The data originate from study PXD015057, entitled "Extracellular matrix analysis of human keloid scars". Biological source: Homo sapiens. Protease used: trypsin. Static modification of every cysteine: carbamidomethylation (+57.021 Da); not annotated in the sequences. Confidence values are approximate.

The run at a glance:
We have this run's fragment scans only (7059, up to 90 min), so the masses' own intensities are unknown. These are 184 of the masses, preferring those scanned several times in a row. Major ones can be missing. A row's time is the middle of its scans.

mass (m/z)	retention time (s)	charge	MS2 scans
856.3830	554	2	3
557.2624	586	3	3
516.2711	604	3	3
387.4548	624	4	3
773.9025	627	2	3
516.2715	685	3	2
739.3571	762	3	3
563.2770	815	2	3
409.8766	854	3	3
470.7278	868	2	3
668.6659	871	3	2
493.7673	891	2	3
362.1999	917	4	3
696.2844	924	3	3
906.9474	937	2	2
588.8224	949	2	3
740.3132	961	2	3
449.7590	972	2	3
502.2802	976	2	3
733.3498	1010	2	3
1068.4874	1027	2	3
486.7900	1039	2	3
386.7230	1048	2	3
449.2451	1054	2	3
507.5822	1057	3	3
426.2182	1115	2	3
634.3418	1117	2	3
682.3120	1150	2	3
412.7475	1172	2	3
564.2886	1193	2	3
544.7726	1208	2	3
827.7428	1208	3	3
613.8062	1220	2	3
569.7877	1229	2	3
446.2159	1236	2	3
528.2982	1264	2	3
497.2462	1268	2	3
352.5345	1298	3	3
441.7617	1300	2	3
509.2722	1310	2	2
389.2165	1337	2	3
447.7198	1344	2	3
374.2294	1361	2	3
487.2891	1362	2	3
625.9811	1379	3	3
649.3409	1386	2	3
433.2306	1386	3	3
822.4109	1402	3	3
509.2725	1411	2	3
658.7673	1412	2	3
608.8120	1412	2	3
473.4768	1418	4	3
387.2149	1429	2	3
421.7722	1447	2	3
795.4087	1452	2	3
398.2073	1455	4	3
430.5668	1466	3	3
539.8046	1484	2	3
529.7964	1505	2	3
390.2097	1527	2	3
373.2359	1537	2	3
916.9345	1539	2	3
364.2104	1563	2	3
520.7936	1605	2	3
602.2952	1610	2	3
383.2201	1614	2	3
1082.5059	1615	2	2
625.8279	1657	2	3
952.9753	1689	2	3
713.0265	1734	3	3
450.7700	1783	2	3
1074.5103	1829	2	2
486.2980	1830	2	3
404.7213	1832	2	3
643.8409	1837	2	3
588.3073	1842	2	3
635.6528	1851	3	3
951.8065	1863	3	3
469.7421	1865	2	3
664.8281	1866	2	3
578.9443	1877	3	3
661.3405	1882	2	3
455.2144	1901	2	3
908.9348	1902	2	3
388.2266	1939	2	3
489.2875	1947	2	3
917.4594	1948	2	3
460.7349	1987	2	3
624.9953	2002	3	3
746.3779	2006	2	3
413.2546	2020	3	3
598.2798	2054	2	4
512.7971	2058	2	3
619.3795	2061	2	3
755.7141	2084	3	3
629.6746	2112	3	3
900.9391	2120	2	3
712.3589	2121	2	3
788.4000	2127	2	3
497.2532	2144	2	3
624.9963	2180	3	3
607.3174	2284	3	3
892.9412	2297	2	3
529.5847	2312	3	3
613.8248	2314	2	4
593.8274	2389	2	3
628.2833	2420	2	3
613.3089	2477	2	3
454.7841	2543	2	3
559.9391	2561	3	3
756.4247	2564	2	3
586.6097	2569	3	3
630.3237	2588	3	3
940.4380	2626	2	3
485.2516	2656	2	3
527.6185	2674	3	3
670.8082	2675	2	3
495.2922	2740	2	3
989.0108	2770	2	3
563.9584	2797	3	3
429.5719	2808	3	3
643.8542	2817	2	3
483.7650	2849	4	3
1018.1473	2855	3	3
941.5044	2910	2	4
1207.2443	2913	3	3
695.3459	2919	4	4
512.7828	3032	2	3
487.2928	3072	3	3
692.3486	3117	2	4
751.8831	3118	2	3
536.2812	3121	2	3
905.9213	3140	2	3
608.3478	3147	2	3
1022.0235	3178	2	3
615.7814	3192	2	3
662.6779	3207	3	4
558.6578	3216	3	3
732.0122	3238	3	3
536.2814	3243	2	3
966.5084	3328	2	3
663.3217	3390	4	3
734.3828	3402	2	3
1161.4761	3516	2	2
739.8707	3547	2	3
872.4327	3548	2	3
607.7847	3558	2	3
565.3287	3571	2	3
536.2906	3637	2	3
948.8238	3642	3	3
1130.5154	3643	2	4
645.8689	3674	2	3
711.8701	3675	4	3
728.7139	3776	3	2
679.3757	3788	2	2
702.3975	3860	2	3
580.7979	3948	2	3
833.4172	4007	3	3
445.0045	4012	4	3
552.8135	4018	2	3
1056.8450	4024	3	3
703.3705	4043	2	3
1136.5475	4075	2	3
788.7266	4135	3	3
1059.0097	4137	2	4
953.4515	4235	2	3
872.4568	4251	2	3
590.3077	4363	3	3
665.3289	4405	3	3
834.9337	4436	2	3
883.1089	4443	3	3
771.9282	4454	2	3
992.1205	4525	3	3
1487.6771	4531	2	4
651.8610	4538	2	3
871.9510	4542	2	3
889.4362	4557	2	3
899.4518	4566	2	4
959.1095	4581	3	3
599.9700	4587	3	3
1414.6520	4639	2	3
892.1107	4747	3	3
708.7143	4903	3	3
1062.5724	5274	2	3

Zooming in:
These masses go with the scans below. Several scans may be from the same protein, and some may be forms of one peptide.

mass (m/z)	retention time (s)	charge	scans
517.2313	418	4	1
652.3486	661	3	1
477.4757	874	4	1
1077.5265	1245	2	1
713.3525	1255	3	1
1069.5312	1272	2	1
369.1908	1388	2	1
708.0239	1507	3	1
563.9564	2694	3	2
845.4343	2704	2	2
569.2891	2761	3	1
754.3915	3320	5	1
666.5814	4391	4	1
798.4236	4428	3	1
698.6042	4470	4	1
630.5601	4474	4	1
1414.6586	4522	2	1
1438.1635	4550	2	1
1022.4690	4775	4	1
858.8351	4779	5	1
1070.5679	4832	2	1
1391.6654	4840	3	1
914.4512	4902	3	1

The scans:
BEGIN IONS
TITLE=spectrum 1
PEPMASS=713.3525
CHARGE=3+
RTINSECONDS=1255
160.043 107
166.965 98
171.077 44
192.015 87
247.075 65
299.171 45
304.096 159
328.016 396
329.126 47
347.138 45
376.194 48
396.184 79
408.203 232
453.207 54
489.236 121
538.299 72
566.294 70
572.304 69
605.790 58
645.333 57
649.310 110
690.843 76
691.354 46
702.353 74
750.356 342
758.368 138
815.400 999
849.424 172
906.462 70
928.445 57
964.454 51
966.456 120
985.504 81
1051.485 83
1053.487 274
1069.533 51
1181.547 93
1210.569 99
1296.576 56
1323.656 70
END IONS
Leading candidate: GEKGDTGLP[Oxidation]GPQGIP[Oxidation]GGVGSP[Oxidation]GR (40%); else another sequence or form (60%)
Labelled peaks:
- 489.24: y_5
- 645.33: y_7
- 702.35: y_8
- 815.40: y_9
- 408.20: y_9++
- 985.50: y_11
- 690.84: y_15++
- 758.37: b_8
- 928.45: b_10
- 1210.57: b_13
- 605.79: b_13++
- 1323.66: b_14
- 1069.53: parent++
- 171.08: P[Oxidation]G internal
- 299.17: QGI internal
- 453.21: P[Oxidation]GPQG internal
- 566.29: P[Oxidation]GPQGI internal

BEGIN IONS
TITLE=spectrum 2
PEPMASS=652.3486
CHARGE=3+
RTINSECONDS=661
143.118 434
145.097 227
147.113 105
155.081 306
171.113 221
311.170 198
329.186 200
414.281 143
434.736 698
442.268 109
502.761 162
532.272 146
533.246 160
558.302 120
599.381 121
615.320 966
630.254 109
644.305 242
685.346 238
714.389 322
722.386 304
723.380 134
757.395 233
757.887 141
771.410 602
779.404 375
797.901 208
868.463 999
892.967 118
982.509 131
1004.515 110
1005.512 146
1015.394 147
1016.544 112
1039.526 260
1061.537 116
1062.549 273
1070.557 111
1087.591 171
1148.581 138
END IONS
Leading candidate: no reliable match

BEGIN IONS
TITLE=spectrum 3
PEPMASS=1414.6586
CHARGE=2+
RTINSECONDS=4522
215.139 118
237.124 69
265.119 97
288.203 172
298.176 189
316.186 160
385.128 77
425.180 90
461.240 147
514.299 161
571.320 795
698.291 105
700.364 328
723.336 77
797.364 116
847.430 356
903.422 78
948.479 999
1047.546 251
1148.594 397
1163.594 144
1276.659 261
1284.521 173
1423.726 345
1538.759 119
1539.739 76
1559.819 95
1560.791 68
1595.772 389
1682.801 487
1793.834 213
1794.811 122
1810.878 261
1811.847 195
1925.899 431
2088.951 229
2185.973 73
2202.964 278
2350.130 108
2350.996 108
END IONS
Leading candidate: TLTYFNYDQSGDFQTVTFEGPEIR (99%)
Labelled peaks:
- 288.20: y_2
- 514.30: y_4
- 571.32: y_5
- 700.36: y_6
- 847.43: y_7
- 948.48: y_8
- 1047.55: y_9
- 1148.59: y_10
- 1276.66: y_11
- 1423.73: y_12
- 1538.76: y_13
- 1595.77: y_14
- 1682.80: y_15
- 1810.88: y_16
- 1925.90: y_17
- 2088.95: y_18
- 215.14: b_2
- 316.19: b_3
- 903.42: b_7
- 1793.83: y_16-NH3
- 2185.97: y_19-NH3
- 298.18: b_3-H2O
- 461.24: b_4-H2O
- 723.34: b_6-NH3
- 237.12: TY-CO internal
- 265.12: TY internal
- 425.18: YFN internal

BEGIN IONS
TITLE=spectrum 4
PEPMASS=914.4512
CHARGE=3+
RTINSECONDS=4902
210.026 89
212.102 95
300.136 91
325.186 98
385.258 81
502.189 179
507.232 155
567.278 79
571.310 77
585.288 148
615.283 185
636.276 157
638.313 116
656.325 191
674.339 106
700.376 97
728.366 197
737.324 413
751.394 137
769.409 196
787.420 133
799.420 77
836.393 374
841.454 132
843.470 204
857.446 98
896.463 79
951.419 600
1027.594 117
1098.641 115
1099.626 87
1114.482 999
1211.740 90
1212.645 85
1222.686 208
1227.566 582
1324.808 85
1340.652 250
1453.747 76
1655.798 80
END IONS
Leading candidate: GTETTLALPMASDLLLYDVTENSMR (99%)
Labelled peaks:
- 507.23: y_4
- 636.28: y_5
- 737.32: y_6
- 836.39: y_7
- 951.42: y_8
- 1114.48: y_9
- 1227.57: y_10
- 1340.65: y_11
- 1453.75: y_12
- 1655.80: y_14
- 674.34: b_7
- 787.42: b_8
- 585.29: b_6-H2O
- 656.33: b_7-H2O
- 769.41: b_8-H2O
- 300.14: PMA internal
- 615.28: PMASDL internal

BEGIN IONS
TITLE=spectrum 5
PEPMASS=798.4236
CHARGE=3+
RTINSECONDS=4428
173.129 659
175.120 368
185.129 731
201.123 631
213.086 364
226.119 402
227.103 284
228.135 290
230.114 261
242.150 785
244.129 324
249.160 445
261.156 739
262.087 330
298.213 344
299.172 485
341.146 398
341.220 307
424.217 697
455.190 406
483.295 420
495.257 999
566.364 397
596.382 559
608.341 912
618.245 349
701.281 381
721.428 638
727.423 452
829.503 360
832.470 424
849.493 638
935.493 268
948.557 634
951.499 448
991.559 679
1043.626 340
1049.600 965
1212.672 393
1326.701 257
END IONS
Leading candidate: AIIQGLMPDQNYTVQIIAYNK (99%)
Labelled peaks:
- 261.16: y_2
- 424.22: y_3
- 495.26: y_4
- 608.34: y_5
- 721.43: y_6
- 849.49: y_7
- 948.56: y_8
- 1049.60: y_9
- 1212.67: y_10
- 1326.70: y_11
- 185.13: b_2
- 298.21: b_3
- 483.30: b_5
- 596.38: b_6
- 727.42: b_7
- 244.13: y_2-NH3
- 832.47: y_7-NH3
- 173.13: TV-CO internal
- 201.12: TV internal
- 213.09: PD internal
- 228.14: VQ internal
- 242.15: IQ internal
- 299.17: IQG internal
- 341.15: PDQ internal
- 341.22: VQI internal
- 455.19: PDQN internal

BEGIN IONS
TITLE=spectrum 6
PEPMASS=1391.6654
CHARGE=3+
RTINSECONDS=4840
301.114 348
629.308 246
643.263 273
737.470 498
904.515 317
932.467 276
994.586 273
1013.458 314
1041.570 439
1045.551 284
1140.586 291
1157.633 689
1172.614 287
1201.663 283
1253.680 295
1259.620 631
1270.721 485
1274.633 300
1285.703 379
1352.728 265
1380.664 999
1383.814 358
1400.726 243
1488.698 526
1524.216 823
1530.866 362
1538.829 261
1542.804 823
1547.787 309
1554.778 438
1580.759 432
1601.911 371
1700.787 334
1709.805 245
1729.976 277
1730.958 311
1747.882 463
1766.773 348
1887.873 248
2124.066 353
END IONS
Leading candidate: NADVNELQEIASEPDSTHVYNVAEFDLMHTVVESLTR (90%)
Labelled peaks:
- 904.52: y_8
- 1041.57: y_9
- 1172.61: y_10
- 1285.70: y_11
- 1400.73: y_12
- 1547.79: y_13
- 1747.88: y_15
- 2124.07: y_18
- 1274.63: y_22++
- 1380.66: y_24++
- 1488.70: y_26++
- 1524.22: y_27++
- 1580.76: y_28++
- 301.11: b_3
- 643.26: b_6
- 1013.46: b_9
- 1700.79: y_30-NH3++

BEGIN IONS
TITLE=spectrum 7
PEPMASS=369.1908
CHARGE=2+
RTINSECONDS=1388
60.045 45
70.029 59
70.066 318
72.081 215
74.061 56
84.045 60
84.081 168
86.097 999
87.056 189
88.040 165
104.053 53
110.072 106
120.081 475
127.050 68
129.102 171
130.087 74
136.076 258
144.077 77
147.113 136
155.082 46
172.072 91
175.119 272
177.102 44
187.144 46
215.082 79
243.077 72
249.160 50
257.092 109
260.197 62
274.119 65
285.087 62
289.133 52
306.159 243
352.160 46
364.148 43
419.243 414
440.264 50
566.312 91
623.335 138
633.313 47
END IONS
Leading candidate: no peptide assigned

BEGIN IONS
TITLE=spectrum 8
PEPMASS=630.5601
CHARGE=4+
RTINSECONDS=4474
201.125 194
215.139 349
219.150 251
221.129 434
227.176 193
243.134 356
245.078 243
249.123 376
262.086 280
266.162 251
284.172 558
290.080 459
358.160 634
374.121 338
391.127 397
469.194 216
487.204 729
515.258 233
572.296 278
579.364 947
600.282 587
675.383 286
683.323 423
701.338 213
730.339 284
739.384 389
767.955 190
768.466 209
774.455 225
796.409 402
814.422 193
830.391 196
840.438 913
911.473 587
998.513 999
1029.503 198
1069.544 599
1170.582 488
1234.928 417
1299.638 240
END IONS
Leading candidate: IEDELITFVCETASATCPVVHK (98%)
Labelled peaks:
- 284.17: y_2
- 579.36: y_5
- 739.38: y_6
- 840.44: y_7
- 911.47: y_8
- 998.51: y_9
- 1069.54: y_10
- 1170.58: y_11
- 1299.64: y_12
- 730.34: y_13++
- 243.13: b_2
- 358.16: b_3
- 487.20: b_4
- 600.28: b_5
- 814.42: b_7
- 266.16: y_2-H2O
- 469.19: b_4-H2O
- 796.41: b_7-H2O
- 215.14: a_2
- 572.30: a_5
- 221.13: TF-CO internal
- 227.18: LI internal
- 245.08: ED internal
- 249.12: TF internal
- 262.09: TC internal
- 290.08: CE internal
- 374.12: EDE internal
- 391.13: CET internal

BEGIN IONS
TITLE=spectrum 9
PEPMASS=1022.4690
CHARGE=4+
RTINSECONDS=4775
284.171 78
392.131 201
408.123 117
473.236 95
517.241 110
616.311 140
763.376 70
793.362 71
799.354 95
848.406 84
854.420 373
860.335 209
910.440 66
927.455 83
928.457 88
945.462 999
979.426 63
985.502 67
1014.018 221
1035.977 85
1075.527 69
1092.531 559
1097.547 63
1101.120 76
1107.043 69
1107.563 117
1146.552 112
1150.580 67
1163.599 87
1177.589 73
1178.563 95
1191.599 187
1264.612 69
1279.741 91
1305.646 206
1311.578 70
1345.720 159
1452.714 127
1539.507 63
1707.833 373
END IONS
Leading candidate: MMEMFGLVEKDFSSVEGVSM[Oxidation]EPGTFNVFPCYQLHK (85%); else another sequence or form (15%)
Labelled peaks:
- 284.17: y_2
- 848.41: y_6
- 945.46: y_7
- 473.24: y_7++
- 1092.53: y_8
- 1191.60: y_9
- 1305.65: y_10
- 1452.71: y_11
- 1707.83: y_14
- 854.42: y_14++
- 1035.98: y_17++
- 392.13: b_3
- 1311.58: b_11
- 517.24: PGTFN internal
- 616.31: PGTFNV internal
- 799.35: PCYQLH internal

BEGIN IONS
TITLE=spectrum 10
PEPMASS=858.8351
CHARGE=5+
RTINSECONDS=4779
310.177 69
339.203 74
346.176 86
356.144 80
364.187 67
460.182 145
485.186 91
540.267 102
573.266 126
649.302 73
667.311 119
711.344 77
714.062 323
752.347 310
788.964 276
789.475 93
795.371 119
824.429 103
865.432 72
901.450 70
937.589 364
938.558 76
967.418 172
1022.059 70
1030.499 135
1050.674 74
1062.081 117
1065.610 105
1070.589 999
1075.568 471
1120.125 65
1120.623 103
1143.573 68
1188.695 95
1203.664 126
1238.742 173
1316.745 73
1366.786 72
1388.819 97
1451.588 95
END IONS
Leading candidate: VTYMTAQGDPEEEVIGTVMVPGSQNNLLLKPLLPDTEYK (90%)
Labelled peaks:
- 310.18: y_2
- 540.27: y_4
- 752.35: y_6
- 865.43: y_7
- 1075.57: y_9
- 1203.66: y_10
- 1316.75: y_11
- 1022.06: y_18++
- 1070.59: y_19++
- 714.06: y_19+++
- 1120.13: y_20++
- 364.19: b_3
- 667.31: b_6
- 795.37: b_7
- 967.42: b_9
- 1451.59: b_13
- 1062.08: y_19-NH3++
- 346.18: b_3-H2O
- 649.30: b_6-H2O
- 356.14: PEE internal
- 485.19: PEEE internal
- 1120.62: y_20++ isotope

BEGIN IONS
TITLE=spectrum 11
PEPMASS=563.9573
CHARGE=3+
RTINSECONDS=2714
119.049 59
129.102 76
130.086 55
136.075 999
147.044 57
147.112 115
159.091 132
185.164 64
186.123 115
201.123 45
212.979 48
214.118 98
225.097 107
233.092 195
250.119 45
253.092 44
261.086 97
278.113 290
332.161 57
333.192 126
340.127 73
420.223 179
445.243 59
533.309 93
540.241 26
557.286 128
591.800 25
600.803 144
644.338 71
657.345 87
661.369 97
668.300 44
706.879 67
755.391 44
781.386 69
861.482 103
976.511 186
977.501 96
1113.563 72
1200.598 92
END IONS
Leading candidate: YNVISHDSIQISWK (99%)
Labelled peaks:
- 147.11: y_1
- 333.19: y_2
- 420.22: y_3
- 533.31: y_4
- 661.37: y_5
- 861.48: y_7
- 976.51: y_8
- 1113.56: y_9
- 557.29: y_9++
- 1200.60: y_10
- 600.80: y_10++
- 657.35: y_11++
- 706.88: y_12++
- 278.11: b_2
- 129.10: y_1-H2O
- 130.09: y_1-NH3
- 644.34: y_5-NH3
- 591.80: y_10-H2O++
- 755.39: y_13-NH3++
- 261.09: b_2-NH3
- 250.12: a_2
- 186.12: NV-CO internal
- 201.12: IS internal
- 214.12: NV internal
- 225.10: SH internal
- 253.09: HD internal
- 340.13: SHD internal
- 136.08: imm. Y
- 159.09: imm. W

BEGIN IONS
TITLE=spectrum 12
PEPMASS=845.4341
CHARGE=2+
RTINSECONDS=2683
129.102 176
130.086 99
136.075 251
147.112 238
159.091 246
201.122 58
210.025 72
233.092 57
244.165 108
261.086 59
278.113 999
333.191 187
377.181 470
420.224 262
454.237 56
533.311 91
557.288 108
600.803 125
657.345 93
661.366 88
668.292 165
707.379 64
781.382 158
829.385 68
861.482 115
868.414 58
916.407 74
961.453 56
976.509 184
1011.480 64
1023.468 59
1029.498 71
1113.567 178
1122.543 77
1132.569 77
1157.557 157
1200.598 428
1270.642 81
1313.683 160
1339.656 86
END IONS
The same neutral mass as scan 11, at another charge. The peaks in common include scan 11's y_5, y_7, y_8, y_9, y_9++, y_10, y_10++ and y_11++.
Leading candidate: YNVISHDSIQISWK (99%)
Labelled peaks:
- 147.11: y_1
- 333.19: y_2
- 420.22: y_3
- 533.31: y_4
- 661.37: y_5
- 861.48: y_7
- 976.51: y_8
- 1113.57: y_9
- 557.29: y_9++
- 1200.60: y_10
- 600.80: y_10++
- 1313.68: y_11
- 657.35: y_11++
- 278.11: b_2
- 377.18: b_3
- 829.39: b_7
- 916.41: b_8
- 1029.50: b_9
- 1157.56: b_10
- 1270.64: b_11
- 129.10: y_1-H2O
- 130.09: y_1-NH3
- 261.09: b_2-NH3
- 1011.48: b_9-H2O
- 1339.66: b_12-H2O
- 201.12: IS internal
- 136.08: imm. Y
- 159.09: imm. W

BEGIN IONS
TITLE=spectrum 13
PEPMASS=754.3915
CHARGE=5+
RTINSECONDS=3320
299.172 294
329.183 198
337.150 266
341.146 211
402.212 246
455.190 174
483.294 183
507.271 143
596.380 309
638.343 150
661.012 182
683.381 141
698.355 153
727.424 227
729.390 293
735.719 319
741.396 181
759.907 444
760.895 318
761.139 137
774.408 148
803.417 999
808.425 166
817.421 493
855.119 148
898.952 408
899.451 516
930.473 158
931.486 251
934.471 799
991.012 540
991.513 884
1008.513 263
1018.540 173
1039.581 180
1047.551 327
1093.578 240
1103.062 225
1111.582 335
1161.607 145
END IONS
Leading candidate: AIIQGLMPDQNYTVQIIAYN[Deamidated]KDKESKPAQGQFR as its M+2 isotope (90%)
Labelled peaks:
- 507.27: y_4
- 803.42: y_7
- 402.21: y_7++
- 1018.54: y_9
- 638.34: y_11++
- 759.91: y_13++
- 817.42: y_14++
- 898.95: y_15++
- 934.47: y_16++
- 991.01: y_17++
- 661.01: y_17+++
- 1047.55: y_18++
- 1111.58: y_19++
- 741.40: y_19+++
- 774.41: y_20+++
- 483.29: b_5
- 596.38: b_6
- 727.42: b_7
- 808.43: y_14-H2O++
- 1103.06: y_19-NH3++
- 299.17: IQG internal
- 329.18: TVQ internal
- 341.15: PDQ internal
- 455.19: PDQN internal
- 899.45: y_15++ isotope
- 991.51: y_17++ isotope

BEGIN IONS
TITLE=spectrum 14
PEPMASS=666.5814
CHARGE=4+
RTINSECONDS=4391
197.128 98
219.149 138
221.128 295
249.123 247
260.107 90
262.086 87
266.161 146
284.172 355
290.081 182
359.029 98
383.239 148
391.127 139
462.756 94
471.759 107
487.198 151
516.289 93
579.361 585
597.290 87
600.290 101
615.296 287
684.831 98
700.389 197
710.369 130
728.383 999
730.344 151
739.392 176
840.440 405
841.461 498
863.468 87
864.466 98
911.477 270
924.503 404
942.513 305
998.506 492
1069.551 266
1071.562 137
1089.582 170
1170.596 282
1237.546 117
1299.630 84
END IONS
Leading candidate: none found

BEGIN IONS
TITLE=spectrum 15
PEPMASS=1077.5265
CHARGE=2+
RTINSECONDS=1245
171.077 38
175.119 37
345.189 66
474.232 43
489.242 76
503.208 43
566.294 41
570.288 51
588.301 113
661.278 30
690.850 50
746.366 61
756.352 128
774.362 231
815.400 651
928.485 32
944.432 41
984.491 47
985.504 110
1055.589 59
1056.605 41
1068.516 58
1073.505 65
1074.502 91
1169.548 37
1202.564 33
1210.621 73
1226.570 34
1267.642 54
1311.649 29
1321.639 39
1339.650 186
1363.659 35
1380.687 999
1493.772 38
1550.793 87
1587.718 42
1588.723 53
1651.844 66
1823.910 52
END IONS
Leading candidate: no reliable match

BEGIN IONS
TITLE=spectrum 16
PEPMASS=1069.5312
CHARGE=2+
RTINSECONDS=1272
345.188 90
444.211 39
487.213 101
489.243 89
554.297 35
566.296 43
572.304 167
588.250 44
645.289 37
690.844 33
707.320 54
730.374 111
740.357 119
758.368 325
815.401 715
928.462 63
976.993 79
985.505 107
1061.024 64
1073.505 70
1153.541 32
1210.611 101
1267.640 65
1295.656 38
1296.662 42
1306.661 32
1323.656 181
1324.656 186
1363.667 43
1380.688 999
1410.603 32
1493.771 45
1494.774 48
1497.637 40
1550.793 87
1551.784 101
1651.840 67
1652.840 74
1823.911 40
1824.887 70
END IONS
Leading candidate: GEKGDTGLP[Oxidation]GPQGIP[Oxidation]GGVGSP[Oxidation]GR (75%); else another sequence or form (25%)
Labelled peaks:
- 345.19: y_3
- 489.24: y_5
- 815.40: y_9
- 985.51: y_11
- 1210.61: y_13
- 1267.64: y_14
- 1380.69: y_15
- 690.84: y_15++
- 1493.77: y_16
- 1550.79: y_17
- 1651.84: y_18
- 487.21: b_5
- 645.29: b_7
- 758.37: b_8
- 1153.54: b_12
- 1323.66: b_14
- 1363.67: y_15-NH3
- 740.36: b_8-H2O
- 730.37: a_8
- 1295.66: a_14
- 1061.02: parent-NH3++
- 566.30: P[Oxidation]GPQGI internal
- 1296.66: a_14 isotope
- 1324.66: b_14 isotope
- 1494.77: y_16 isotope
- 1551.78: y_17 isotope
- 1652.84: y_18 isotope

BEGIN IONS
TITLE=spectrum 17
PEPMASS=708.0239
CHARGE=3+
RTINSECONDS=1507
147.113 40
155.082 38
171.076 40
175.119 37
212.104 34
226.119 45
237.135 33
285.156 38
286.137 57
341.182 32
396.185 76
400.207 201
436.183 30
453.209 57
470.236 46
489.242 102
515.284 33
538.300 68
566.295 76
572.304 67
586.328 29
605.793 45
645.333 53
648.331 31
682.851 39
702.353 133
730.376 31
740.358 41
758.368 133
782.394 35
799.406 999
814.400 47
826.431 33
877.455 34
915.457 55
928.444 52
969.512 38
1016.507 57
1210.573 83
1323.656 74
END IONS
Leading candidate: GEKGDTGLP[Oxidation]GPQGIPGGVGSP[Oxidation]GR (40%); else another sequence or form (60%)
Labelled peaks:
- 175.12: y_1
- 489.24: y_5
- 645.33: y_7
- 702.35: y_8
- 799.41: y_9
- 400.21: y_9++
- 969.51: y_11
- 682.85: y_15++
- 758.37: b_8
- 928.44: b_10
- 1210.57: b_13
- 605.79: b_13++
- 1323.66: b_14
- 740.36: b_8-H2O
- 730.38: a_8
- 155.08: GP internal
- 171.08: P[Oxidation]G internal
- 212.10: PGG internal
- 226.12: PQ internal
- 341.18: GLP[Oxidation]G internal
- 396.19: P[Oxidation]GPQ internal
- 453.21: P[Oxidation]GPQG internal
- 566.30: P[Oxidation]GPQGI internal

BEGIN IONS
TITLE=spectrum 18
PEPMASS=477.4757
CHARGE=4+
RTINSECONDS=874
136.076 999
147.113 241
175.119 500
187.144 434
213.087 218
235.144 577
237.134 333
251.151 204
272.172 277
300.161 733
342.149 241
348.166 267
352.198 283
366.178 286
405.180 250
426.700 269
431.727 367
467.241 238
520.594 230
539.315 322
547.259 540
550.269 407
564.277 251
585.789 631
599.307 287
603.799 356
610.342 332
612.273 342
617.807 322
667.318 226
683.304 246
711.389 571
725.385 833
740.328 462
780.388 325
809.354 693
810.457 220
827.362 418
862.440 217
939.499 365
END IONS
Leading candidate: HVEM[Oxidation]TSLCAHWQVHR (99%)
Labelled peaks:
- 175.12: y_1
- 539.32: y_4
- 725.39: y_5
- 862.44: y_6
- 431.73: y_6++
- 467.24: y_7++
- 547.26: y_8++
- 603.80: y_9++
- 237.13: b_2
- 366.18: b_3
- 827.36: y_13-NH3++
- 348.17: b_3-H2O
- 342.15: b_6-H2O++

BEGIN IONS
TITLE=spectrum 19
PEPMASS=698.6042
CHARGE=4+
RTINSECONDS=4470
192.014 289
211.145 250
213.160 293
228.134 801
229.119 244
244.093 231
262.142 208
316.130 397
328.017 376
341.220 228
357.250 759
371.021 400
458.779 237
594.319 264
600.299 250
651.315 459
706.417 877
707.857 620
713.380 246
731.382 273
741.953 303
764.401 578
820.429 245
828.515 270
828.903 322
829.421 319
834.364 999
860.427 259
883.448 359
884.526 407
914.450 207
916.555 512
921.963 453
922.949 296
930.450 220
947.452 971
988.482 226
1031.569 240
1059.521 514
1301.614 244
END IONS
Leading candidate: IVYNNADGTEINEVEVDPITTFPLK (60%); else another sequence or form (40%)
Labelled peaks:
- 357.25: y_3
- 706.42: y_6
- 916.56: y_8
- 458.78: y_8++
- 1031.57: y_9
- 213.16: b_2
- 244.09: ADG internal

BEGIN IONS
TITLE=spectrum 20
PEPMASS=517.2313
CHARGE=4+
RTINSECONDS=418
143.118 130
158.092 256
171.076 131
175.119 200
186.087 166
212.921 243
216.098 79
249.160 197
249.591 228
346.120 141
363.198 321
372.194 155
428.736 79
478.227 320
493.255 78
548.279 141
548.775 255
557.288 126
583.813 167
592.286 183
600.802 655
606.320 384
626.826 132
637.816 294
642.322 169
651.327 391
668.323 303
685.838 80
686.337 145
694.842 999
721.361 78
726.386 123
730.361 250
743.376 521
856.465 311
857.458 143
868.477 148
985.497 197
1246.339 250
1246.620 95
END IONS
Leading candidate: NACCTASTSQELHKDTSR (99%)
Labelled peaks:
- 175.12: y_1
- 363.20: y_3
- 478.23: y_4
- 606.32: y_5
- 743.38: y_6
- 372.19: y_6++
- 856.47: y_7
- 428.74: y_7++
- 985.50: y_8
- 493.26: y_8++
- 557.29: y_9++
- 600.80: y_10++
- 651.33: y_11++
- 694.84: y_12++
- 730.36: y_13++
- 186.09: b_2
- 346.12: b_3
- 548.28: y_9-H2O++
- 548.78: y_9-NH3++
- 592.29: y_10-NH3++
- 642.32: y_11-H2O++
- 685.84: y_12-H2O++
- 721.36: y_13-H2O++
- 158.09: a_2
- 216.10: SQ internal

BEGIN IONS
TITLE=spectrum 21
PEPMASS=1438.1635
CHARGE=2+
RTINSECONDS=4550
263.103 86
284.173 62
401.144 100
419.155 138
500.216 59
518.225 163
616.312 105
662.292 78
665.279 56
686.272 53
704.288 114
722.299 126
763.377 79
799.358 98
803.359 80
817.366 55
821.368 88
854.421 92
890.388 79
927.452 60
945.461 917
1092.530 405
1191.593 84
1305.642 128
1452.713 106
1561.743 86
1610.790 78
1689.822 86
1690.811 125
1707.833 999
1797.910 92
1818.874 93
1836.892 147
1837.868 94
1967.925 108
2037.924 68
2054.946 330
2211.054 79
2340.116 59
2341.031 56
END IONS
Relative to scan 9, the neutral mass is about 1211.53 Da lighter. Recurring here: scan 9's y_2, y_7, y_8, y_9, y_10, y_11, y_14 and y_14++.
Leading candidate: DFSSVEGVSMEPGTFNVFPCYQLHK (99%)
Labelled peaks:
- 284.17: y_2
- 945.46: y_7
- 1092.53: y_8
- 1191.59: y_9
- 1305.64: y_10
- 1452.71: y_11
- 1610.79: y_13
- 1707.83: y_14
- 854.42: y_14++
- 1836.89: y_15
- 1967.93: y_16
- 2054.95: y_17
- 2211.05: y_19
- 263.10: b_2
- 665.28: b_6
- 722.30: b_7
- 821.37: b_8
- 1689.82: y_14-H2O
- 1690.81: y_14-NH3
- 1818.87: y_15-H2O
- 2037.92: y_17-NH3
- 419.16: b_4-H2O
- 518.23: b_5-H2O
- 704.29: b_7-H2O
- 803.36: b_8-H2O
- 890.39: b_9-H2O
- 616.31: PGTFNV internal
- 799.36: PCYQLH internal

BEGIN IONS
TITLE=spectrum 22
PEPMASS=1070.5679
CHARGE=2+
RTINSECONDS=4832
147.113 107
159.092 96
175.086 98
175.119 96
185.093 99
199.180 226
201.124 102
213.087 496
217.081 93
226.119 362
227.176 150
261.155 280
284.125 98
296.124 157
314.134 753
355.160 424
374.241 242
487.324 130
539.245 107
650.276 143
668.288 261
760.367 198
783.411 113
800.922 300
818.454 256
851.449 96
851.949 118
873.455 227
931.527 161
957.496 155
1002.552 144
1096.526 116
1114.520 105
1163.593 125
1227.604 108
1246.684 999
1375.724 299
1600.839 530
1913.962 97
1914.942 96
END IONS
Leading candidate: ILPDTPQEPFALW[Oxidation]EILNK (75%); else another sequence or form (25%)
Labelled peaks:
- 147.11: y_1
- 261.16: y_2
- 374.24: y_3
- 487.32: y_4
- 931.53: y_7
- 1002.55: y_8
- 1246.68: y_10
- 1375.72: y_11
- 1600.84: y_13
- 800.92: y_13++
- 851.45: y_14++
- 1913.96: y_16
- 957.50: y_16++
- 227.18: b_2
- 199.18: a_2
- 185.09: PD-CO internal
- 213.09: PD internal
- 217.08: DT internal
- 226.12: PQ internal
- 296.12: PDT-H2O internal
- 314.13: PDT internal
- 355.16: PQE internal
- 539.25: PDTPQ internal
- 668.29: PDTPQE internal
- 760.37: PFALW[Oxidation]E internal
- 159.09: imm. W
- 851.95: y_14++ isotope

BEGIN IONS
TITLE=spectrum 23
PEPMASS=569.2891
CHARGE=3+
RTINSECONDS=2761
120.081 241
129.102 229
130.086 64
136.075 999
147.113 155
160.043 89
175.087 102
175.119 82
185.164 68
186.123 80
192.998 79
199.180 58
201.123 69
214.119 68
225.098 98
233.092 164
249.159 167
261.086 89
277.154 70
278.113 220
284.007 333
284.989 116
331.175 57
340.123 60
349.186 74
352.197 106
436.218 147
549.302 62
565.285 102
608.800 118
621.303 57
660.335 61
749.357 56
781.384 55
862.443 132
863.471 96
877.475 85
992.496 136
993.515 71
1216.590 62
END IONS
Relative to scan 12, the neutral mass is about 15.99 Da heavier. Shared peaks include scan 12's b_2 and y_1. Moved by the same mass: scan 12's y_2 to 349.19, y_3 to 436.22, y_4 to 549.30, y_7 to 877.48, y_8 to 992.50.
Leading candidate: YNVISHDSIQISW[Oxidation]K (75%); else another sequence or form (25%)
Labelled peaks:
- 147.11: y_1
- 349.19: y_2
- 436.22: y_3
- 549.30: y_4
- 877.48: y_7
- 992.50: y_8
- 565.29: y_9++
- 1216.59: y_10
- 608.80: y_10++
- 278.11: b_2
- 129.10: y_1-H2O
- 130.09: y_1-NH3
- 331.18: y_2-H2O
- 660.34: y_5-NH3
- 261.09: b_2-NH3
- 186.12: NV-CO internal
- 201.12: IS internal
- 214.12: NV internal
- 225.10: SH internal
- 340.12: SHD internal
- 136.08: imm. Y

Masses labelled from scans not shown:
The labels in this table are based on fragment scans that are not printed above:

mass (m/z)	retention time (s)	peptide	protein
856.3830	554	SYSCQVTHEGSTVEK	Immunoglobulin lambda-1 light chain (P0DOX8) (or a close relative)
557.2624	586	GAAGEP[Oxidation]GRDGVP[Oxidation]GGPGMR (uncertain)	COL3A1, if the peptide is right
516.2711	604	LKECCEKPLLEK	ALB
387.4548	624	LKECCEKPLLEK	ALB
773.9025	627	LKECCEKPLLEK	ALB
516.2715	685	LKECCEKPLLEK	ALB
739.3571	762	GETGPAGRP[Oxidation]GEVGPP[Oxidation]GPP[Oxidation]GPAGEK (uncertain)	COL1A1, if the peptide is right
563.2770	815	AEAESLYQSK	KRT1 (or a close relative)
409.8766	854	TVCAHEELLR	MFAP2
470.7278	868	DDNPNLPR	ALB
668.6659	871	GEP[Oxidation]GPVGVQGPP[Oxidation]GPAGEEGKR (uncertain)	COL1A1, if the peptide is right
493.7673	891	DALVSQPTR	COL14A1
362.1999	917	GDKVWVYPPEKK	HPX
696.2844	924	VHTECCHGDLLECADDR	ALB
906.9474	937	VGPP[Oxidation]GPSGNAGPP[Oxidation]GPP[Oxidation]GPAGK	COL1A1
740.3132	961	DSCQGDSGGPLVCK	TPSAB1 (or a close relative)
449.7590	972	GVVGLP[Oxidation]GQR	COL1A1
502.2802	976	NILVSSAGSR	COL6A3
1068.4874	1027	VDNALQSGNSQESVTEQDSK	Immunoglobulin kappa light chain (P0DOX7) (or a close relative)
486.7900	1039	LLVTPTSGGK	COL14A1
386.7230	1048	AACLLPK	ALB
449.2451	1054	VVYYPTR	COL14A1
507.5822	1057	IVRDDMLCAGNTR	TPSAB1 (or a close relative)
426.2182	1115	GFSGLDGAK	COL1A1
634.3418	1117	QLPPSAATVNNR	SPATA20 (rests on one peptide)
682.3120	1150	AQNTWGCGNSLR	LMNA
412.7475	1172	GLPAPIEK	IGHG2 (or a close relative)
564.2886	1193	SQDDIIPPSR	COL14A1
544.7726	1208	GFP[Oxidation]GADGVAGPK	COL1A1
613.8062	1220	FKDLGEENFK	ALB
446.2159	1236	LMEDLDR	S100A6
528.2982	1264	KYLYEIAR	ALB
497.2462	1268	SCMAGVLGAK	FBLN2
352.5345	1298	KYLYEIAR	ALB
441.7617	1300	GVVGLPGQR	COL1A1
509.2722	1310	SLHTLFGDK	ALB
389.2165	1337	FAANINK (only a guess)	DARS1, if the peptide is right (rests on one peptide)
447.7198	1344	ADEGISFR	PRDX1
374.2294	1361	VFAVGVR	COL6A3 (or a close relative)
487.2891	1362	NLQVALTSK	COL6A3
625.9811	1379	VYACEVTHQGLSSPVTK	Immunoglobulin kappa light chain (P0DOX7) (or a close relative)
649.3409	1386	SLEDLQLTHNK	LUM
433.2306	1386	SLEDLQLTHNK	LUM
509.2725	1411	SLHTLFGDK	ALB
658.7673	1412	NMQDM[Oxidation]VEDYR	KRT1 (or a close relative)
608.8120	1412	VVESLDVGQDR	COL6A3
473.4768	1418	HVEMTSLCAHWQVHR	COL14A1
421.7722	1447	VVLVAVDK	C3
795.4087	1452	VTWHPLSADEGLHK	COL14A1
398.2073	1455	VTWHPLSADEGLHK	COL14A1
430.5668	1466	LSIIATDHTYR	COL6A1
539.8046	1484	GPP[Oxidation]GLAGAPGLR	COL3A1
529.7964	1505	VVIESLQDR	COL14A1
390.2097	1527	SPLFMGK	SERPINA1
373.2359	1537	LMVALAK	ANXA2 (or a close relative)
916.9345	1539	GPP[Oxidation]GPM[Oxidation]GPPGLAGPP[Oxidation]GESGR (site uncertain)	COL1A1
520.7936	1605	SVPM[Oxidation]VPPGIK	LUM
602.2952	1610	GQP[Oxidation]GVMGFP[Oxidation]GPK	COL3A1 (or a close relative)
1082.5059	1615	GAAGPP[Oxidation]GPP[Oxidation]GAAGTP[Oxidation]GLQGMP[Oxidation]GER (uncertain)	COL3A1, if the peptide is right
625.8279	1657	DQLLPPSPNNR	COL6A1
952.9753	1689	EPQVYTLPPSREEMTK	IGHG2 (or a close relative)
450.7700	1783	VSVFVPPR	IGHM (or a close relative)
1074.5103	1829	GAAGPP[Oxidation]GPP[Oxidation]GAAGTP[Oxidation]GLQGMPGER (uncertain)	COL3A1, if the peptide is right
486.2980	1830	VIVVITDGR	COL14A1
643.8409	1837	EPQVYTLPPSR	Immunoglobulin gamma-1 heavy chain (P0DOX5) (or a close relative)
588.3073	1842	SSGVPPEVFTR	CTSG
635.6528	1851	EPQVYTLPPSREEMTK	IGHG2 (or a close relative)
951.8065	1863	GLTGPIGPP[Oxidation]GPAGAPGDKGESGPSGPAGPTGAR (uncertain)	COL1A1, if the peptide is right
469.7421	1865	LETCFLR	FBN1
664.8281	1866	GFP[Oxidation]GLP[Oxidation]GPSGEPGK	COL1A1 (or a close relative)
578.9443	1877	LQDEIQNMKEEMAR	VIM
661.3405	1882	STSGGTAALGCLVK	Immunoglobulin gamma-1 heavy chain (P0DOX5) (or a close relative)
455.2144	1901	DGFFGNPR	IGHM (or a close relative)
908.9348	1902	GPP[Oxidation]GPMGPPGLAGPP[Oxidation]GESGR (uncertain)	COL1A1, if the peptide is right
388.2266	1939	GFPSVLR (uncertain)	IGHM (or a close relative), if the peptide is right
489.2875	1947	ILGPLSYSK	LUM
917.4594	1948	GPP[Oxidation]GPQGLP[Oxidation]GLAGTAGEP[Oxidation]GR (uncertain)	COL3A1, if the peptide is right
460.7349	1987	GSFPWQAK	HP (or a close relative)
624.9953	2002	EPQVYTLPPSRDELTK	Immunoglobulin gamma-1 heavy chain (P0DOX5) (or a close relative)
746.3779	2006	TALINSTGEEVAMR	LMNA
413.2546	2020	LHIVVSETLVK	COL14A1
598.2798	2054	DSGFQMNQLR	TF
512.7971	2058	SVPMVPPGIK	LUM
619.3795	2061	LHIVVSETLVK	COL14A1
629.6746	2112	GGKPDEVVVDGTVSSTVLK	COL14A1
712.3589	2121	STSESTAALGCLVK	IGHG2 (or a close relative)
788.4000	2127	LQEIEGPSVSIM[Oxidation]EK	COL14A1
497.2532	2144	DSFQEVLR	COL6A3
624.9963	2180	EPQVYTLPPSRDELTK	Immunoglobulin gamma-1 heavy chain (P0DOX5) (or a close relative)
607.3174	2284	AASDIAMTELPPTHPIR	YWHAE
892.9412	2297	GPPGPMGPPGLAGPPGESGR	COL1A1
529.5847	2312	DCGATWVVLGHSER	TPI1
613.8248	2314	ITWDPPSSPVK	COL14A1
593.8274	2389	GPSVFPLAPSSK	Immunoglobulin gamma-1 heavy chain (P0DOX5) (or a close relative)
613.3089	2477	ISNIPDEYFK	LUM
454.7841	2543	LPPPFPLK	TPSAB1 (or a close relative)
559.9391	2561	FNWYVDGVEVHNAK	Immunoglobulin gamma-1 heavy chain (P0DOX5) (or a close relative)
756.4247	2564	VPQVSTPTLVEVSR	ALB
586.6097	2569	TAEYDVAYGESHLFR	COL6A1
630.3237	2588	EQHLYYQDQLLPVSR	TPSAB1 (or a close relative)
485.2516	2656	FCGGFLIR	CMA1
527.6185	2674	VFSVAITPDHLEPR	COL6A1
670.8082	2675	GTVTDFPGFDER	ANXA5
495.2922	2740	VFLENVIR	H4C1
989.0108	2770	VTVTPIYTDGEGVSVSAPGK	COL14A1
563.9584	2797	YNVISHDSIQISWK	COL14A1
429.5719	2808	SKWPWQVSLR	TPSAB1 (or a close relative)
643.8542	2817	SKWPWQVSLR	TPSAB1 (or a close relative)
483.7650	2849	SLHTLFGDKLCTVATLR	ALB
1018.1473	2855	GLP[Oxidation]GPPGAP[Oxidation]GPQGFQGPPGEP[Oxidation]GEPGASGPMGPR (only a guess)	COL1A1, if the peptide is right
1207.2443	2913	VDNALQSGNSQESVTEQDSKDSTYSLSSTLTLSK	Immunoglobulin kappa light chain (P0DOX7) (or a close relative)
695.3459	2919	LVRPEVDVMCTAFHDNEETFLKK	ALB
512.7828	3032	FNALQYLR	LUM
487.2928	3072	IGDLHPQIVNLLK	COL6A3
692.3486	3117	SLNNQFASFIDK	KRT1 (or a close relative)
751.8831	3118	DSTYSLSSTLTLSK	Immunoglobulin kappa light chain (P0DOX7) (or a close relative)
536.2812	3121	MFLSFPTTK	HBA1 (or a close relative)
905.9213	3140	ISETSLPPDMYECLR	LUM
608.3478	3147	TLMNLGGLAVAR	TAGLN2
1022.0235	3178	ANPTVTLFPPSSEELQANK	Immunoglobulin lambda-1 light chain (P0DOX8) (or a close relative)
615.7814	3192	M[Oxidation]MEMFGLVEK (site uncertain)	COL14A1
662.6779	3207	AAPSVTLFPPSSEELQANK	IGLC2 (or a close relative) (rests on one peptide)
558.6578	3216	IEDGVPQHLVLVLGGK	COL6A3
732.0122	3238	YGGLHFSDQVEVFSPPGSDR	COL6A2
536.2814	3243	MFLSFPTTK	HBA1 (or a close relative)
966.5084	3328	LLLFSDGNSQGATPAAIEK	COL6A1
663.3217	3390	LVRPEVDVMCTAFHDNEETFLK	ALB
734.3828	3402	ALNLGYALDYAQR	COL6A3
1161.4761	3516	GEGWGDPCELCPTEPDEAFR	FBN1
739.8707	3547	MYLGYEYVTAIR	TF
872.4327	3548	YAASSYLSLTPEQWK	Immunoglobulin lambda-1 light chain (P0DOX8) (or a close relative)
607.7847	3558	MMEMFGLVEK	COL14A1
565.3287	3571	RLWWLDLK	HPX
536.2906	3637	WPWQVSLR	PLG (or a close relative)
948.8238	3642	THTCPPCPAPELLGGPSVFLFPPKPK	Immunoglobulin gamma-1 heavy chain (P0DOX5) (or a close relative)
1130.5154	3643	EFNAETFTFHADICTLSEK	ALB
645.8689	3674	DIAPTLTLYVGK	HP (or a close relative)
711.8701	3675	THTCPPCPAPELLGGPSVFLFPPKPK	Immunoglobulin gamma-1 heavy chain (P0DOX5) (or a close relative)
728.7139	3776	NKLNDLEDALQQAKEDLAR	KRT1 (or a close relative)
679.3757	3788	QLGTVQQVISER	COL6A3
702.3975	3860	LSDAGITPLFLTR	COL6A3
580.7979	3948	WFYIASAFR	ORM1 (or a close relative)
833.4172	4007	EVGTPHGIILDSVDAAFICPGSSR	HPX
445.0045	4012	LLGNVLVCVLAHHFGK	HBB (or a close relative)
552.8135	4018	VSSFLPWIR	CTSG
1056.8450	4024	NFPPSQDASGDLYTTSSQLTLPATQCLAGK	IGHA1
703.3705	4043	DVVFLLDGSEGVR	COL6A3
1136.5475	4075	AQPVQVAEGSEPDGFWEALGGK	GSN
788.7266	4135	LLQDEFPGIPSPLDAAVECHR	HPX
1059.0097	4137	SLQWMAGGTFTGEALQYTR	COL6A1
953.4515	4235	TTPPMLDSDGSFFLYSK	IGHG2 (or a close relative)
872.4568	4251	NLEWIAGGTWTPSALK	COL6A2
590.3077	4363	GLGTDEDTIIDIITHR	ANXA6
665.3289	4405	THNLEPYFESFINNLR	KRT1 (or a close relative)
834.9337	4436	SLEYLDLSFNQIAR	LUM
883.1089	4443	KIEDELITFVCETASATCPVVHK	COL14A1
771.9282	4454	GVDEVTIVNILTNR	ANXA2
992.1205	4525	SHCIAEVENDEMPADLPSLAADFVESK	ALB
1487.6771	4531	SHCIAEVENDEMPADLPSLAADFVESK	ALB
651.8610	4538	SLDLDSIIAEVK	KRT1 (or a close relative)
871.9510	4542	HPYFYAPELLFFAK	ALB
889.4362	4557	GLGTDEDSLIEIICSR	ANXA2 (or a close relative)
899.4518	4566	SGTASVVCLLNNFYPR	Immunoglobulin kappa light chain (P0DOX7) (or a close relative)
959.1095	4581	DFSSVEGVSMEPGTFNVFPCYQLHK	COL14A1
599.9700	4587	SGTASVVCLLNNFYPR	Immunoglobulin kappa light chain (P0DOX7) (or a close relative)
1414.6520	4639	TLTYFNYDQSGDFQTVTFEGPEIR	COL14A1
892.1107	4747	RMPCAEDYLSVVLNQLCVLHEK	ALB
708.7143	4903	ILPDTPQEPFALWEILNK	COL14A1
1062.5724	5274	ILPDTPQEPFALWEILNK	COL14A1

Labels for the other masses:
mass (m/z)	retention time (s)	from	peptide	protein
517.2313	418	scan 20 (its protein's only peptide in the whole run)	NACCTASTSQELHKDTSR	FOLR2 (or a close relative) (rests on one peptide)
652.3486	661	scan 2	unknown	-
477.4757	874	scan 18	HVEM[Oxidation]TSLCAHWQVHR	COL14A1
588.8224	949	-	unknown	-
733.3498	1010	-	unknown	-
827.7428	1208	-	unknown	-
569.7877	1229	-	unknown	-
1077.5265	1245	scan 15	unknown	-
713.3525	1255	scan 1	GEKGDTGLP[Oxidation]GPQGIP[Oxidation]GGVGSP[Oxidation]GR (only a guess)	COL14A1, if the peptide is right
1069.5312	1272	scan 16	GEKGDTGLP[Oxidation]GPQGIP[Oxidation]GGVGSP[Oxidation]GR (uncertain)	COL14A1, if the peptide is right
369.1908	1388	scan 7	unknown	-
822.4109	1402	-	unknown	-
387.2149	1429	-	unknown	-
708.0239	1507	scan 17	GEKGDTGLP[Oxidation]GPQGIPGGVGSP[Oxidation]GR (only a guess)	COL14A1, if the peptide is right
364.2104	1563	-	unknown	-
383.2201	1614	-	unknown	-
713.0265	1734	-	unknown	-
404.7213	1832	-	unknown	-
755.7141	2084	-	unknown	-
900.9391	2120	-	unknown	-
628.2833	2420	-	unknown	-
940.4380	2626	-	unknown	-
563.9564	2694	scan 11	YNVISHDSIQISWK	COL14A1
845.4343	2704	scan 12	YNVISHDSIQISWK	COL14A1
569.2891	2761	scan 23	YNVISHDSIQISW[Oxidation]K (uncertain)	COL14A1, if the peptide is right
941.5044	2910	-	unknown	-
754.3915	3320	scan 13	AIIQGLMPDQNYTVQIIAYN[Deamidated]KDKESKPAQGQFR as its M+2 isotope	COL14A1
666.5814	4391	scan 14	unknown	-
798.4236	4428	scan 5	AIIQGLMPDQNYTVQIIAYNK	COL14A1
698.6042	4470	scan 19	IVYNNADGTEINEVEVDPITTFPLK (uncertain)	COL14A1, if the peptide is right
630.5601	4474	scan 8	IEDELITFVCETASATCPVVHK	COL14A1
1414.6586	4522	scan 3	TLTYFNYDQSGDFQTVTFEGPEIR	COL14A1
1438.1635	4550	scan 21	DFSSVEGVSMEPGTFNVFPCYQLHK	COL14A1
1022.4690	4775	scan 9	MMEMFGLVEKDFSSVEGVSM[Oxidation]EPGTFNVFPCYQLHK	COL14A1
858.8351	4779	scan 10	VTYMTAQGDPEEEVIGTVMVPGSQNNLLLKPLLPDTEYK	COL14A1
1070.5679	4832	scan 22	ILPDTPQEPFALW[Oxidation]EILNK (uncertain)	COL14A1, if the peptide is right
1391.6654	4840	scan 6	NADVNELQEIASEPDSTHVYNVAEFDLMHTVVESLTR	COL14A1
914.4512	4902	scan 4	GTETTLALPMASDLLLYDVTENSMR	COL14A1

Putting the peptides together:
- Scans 3, 4, 5, 6, 8, 9, 10, 11, 12, 13, 18 and 21: 11 peptides of Collagen alpha-1(XIV) chain (COL14A1, Q05707). These scans cover residues 38-51, 84-116, 296-332, 436-460, 767-805, 929-943, 1201-1222, 1232-1266 and 1327-1350 of its 1796 residues. Scans 1, 16, 17, 19, 22 and 23 may belong here too.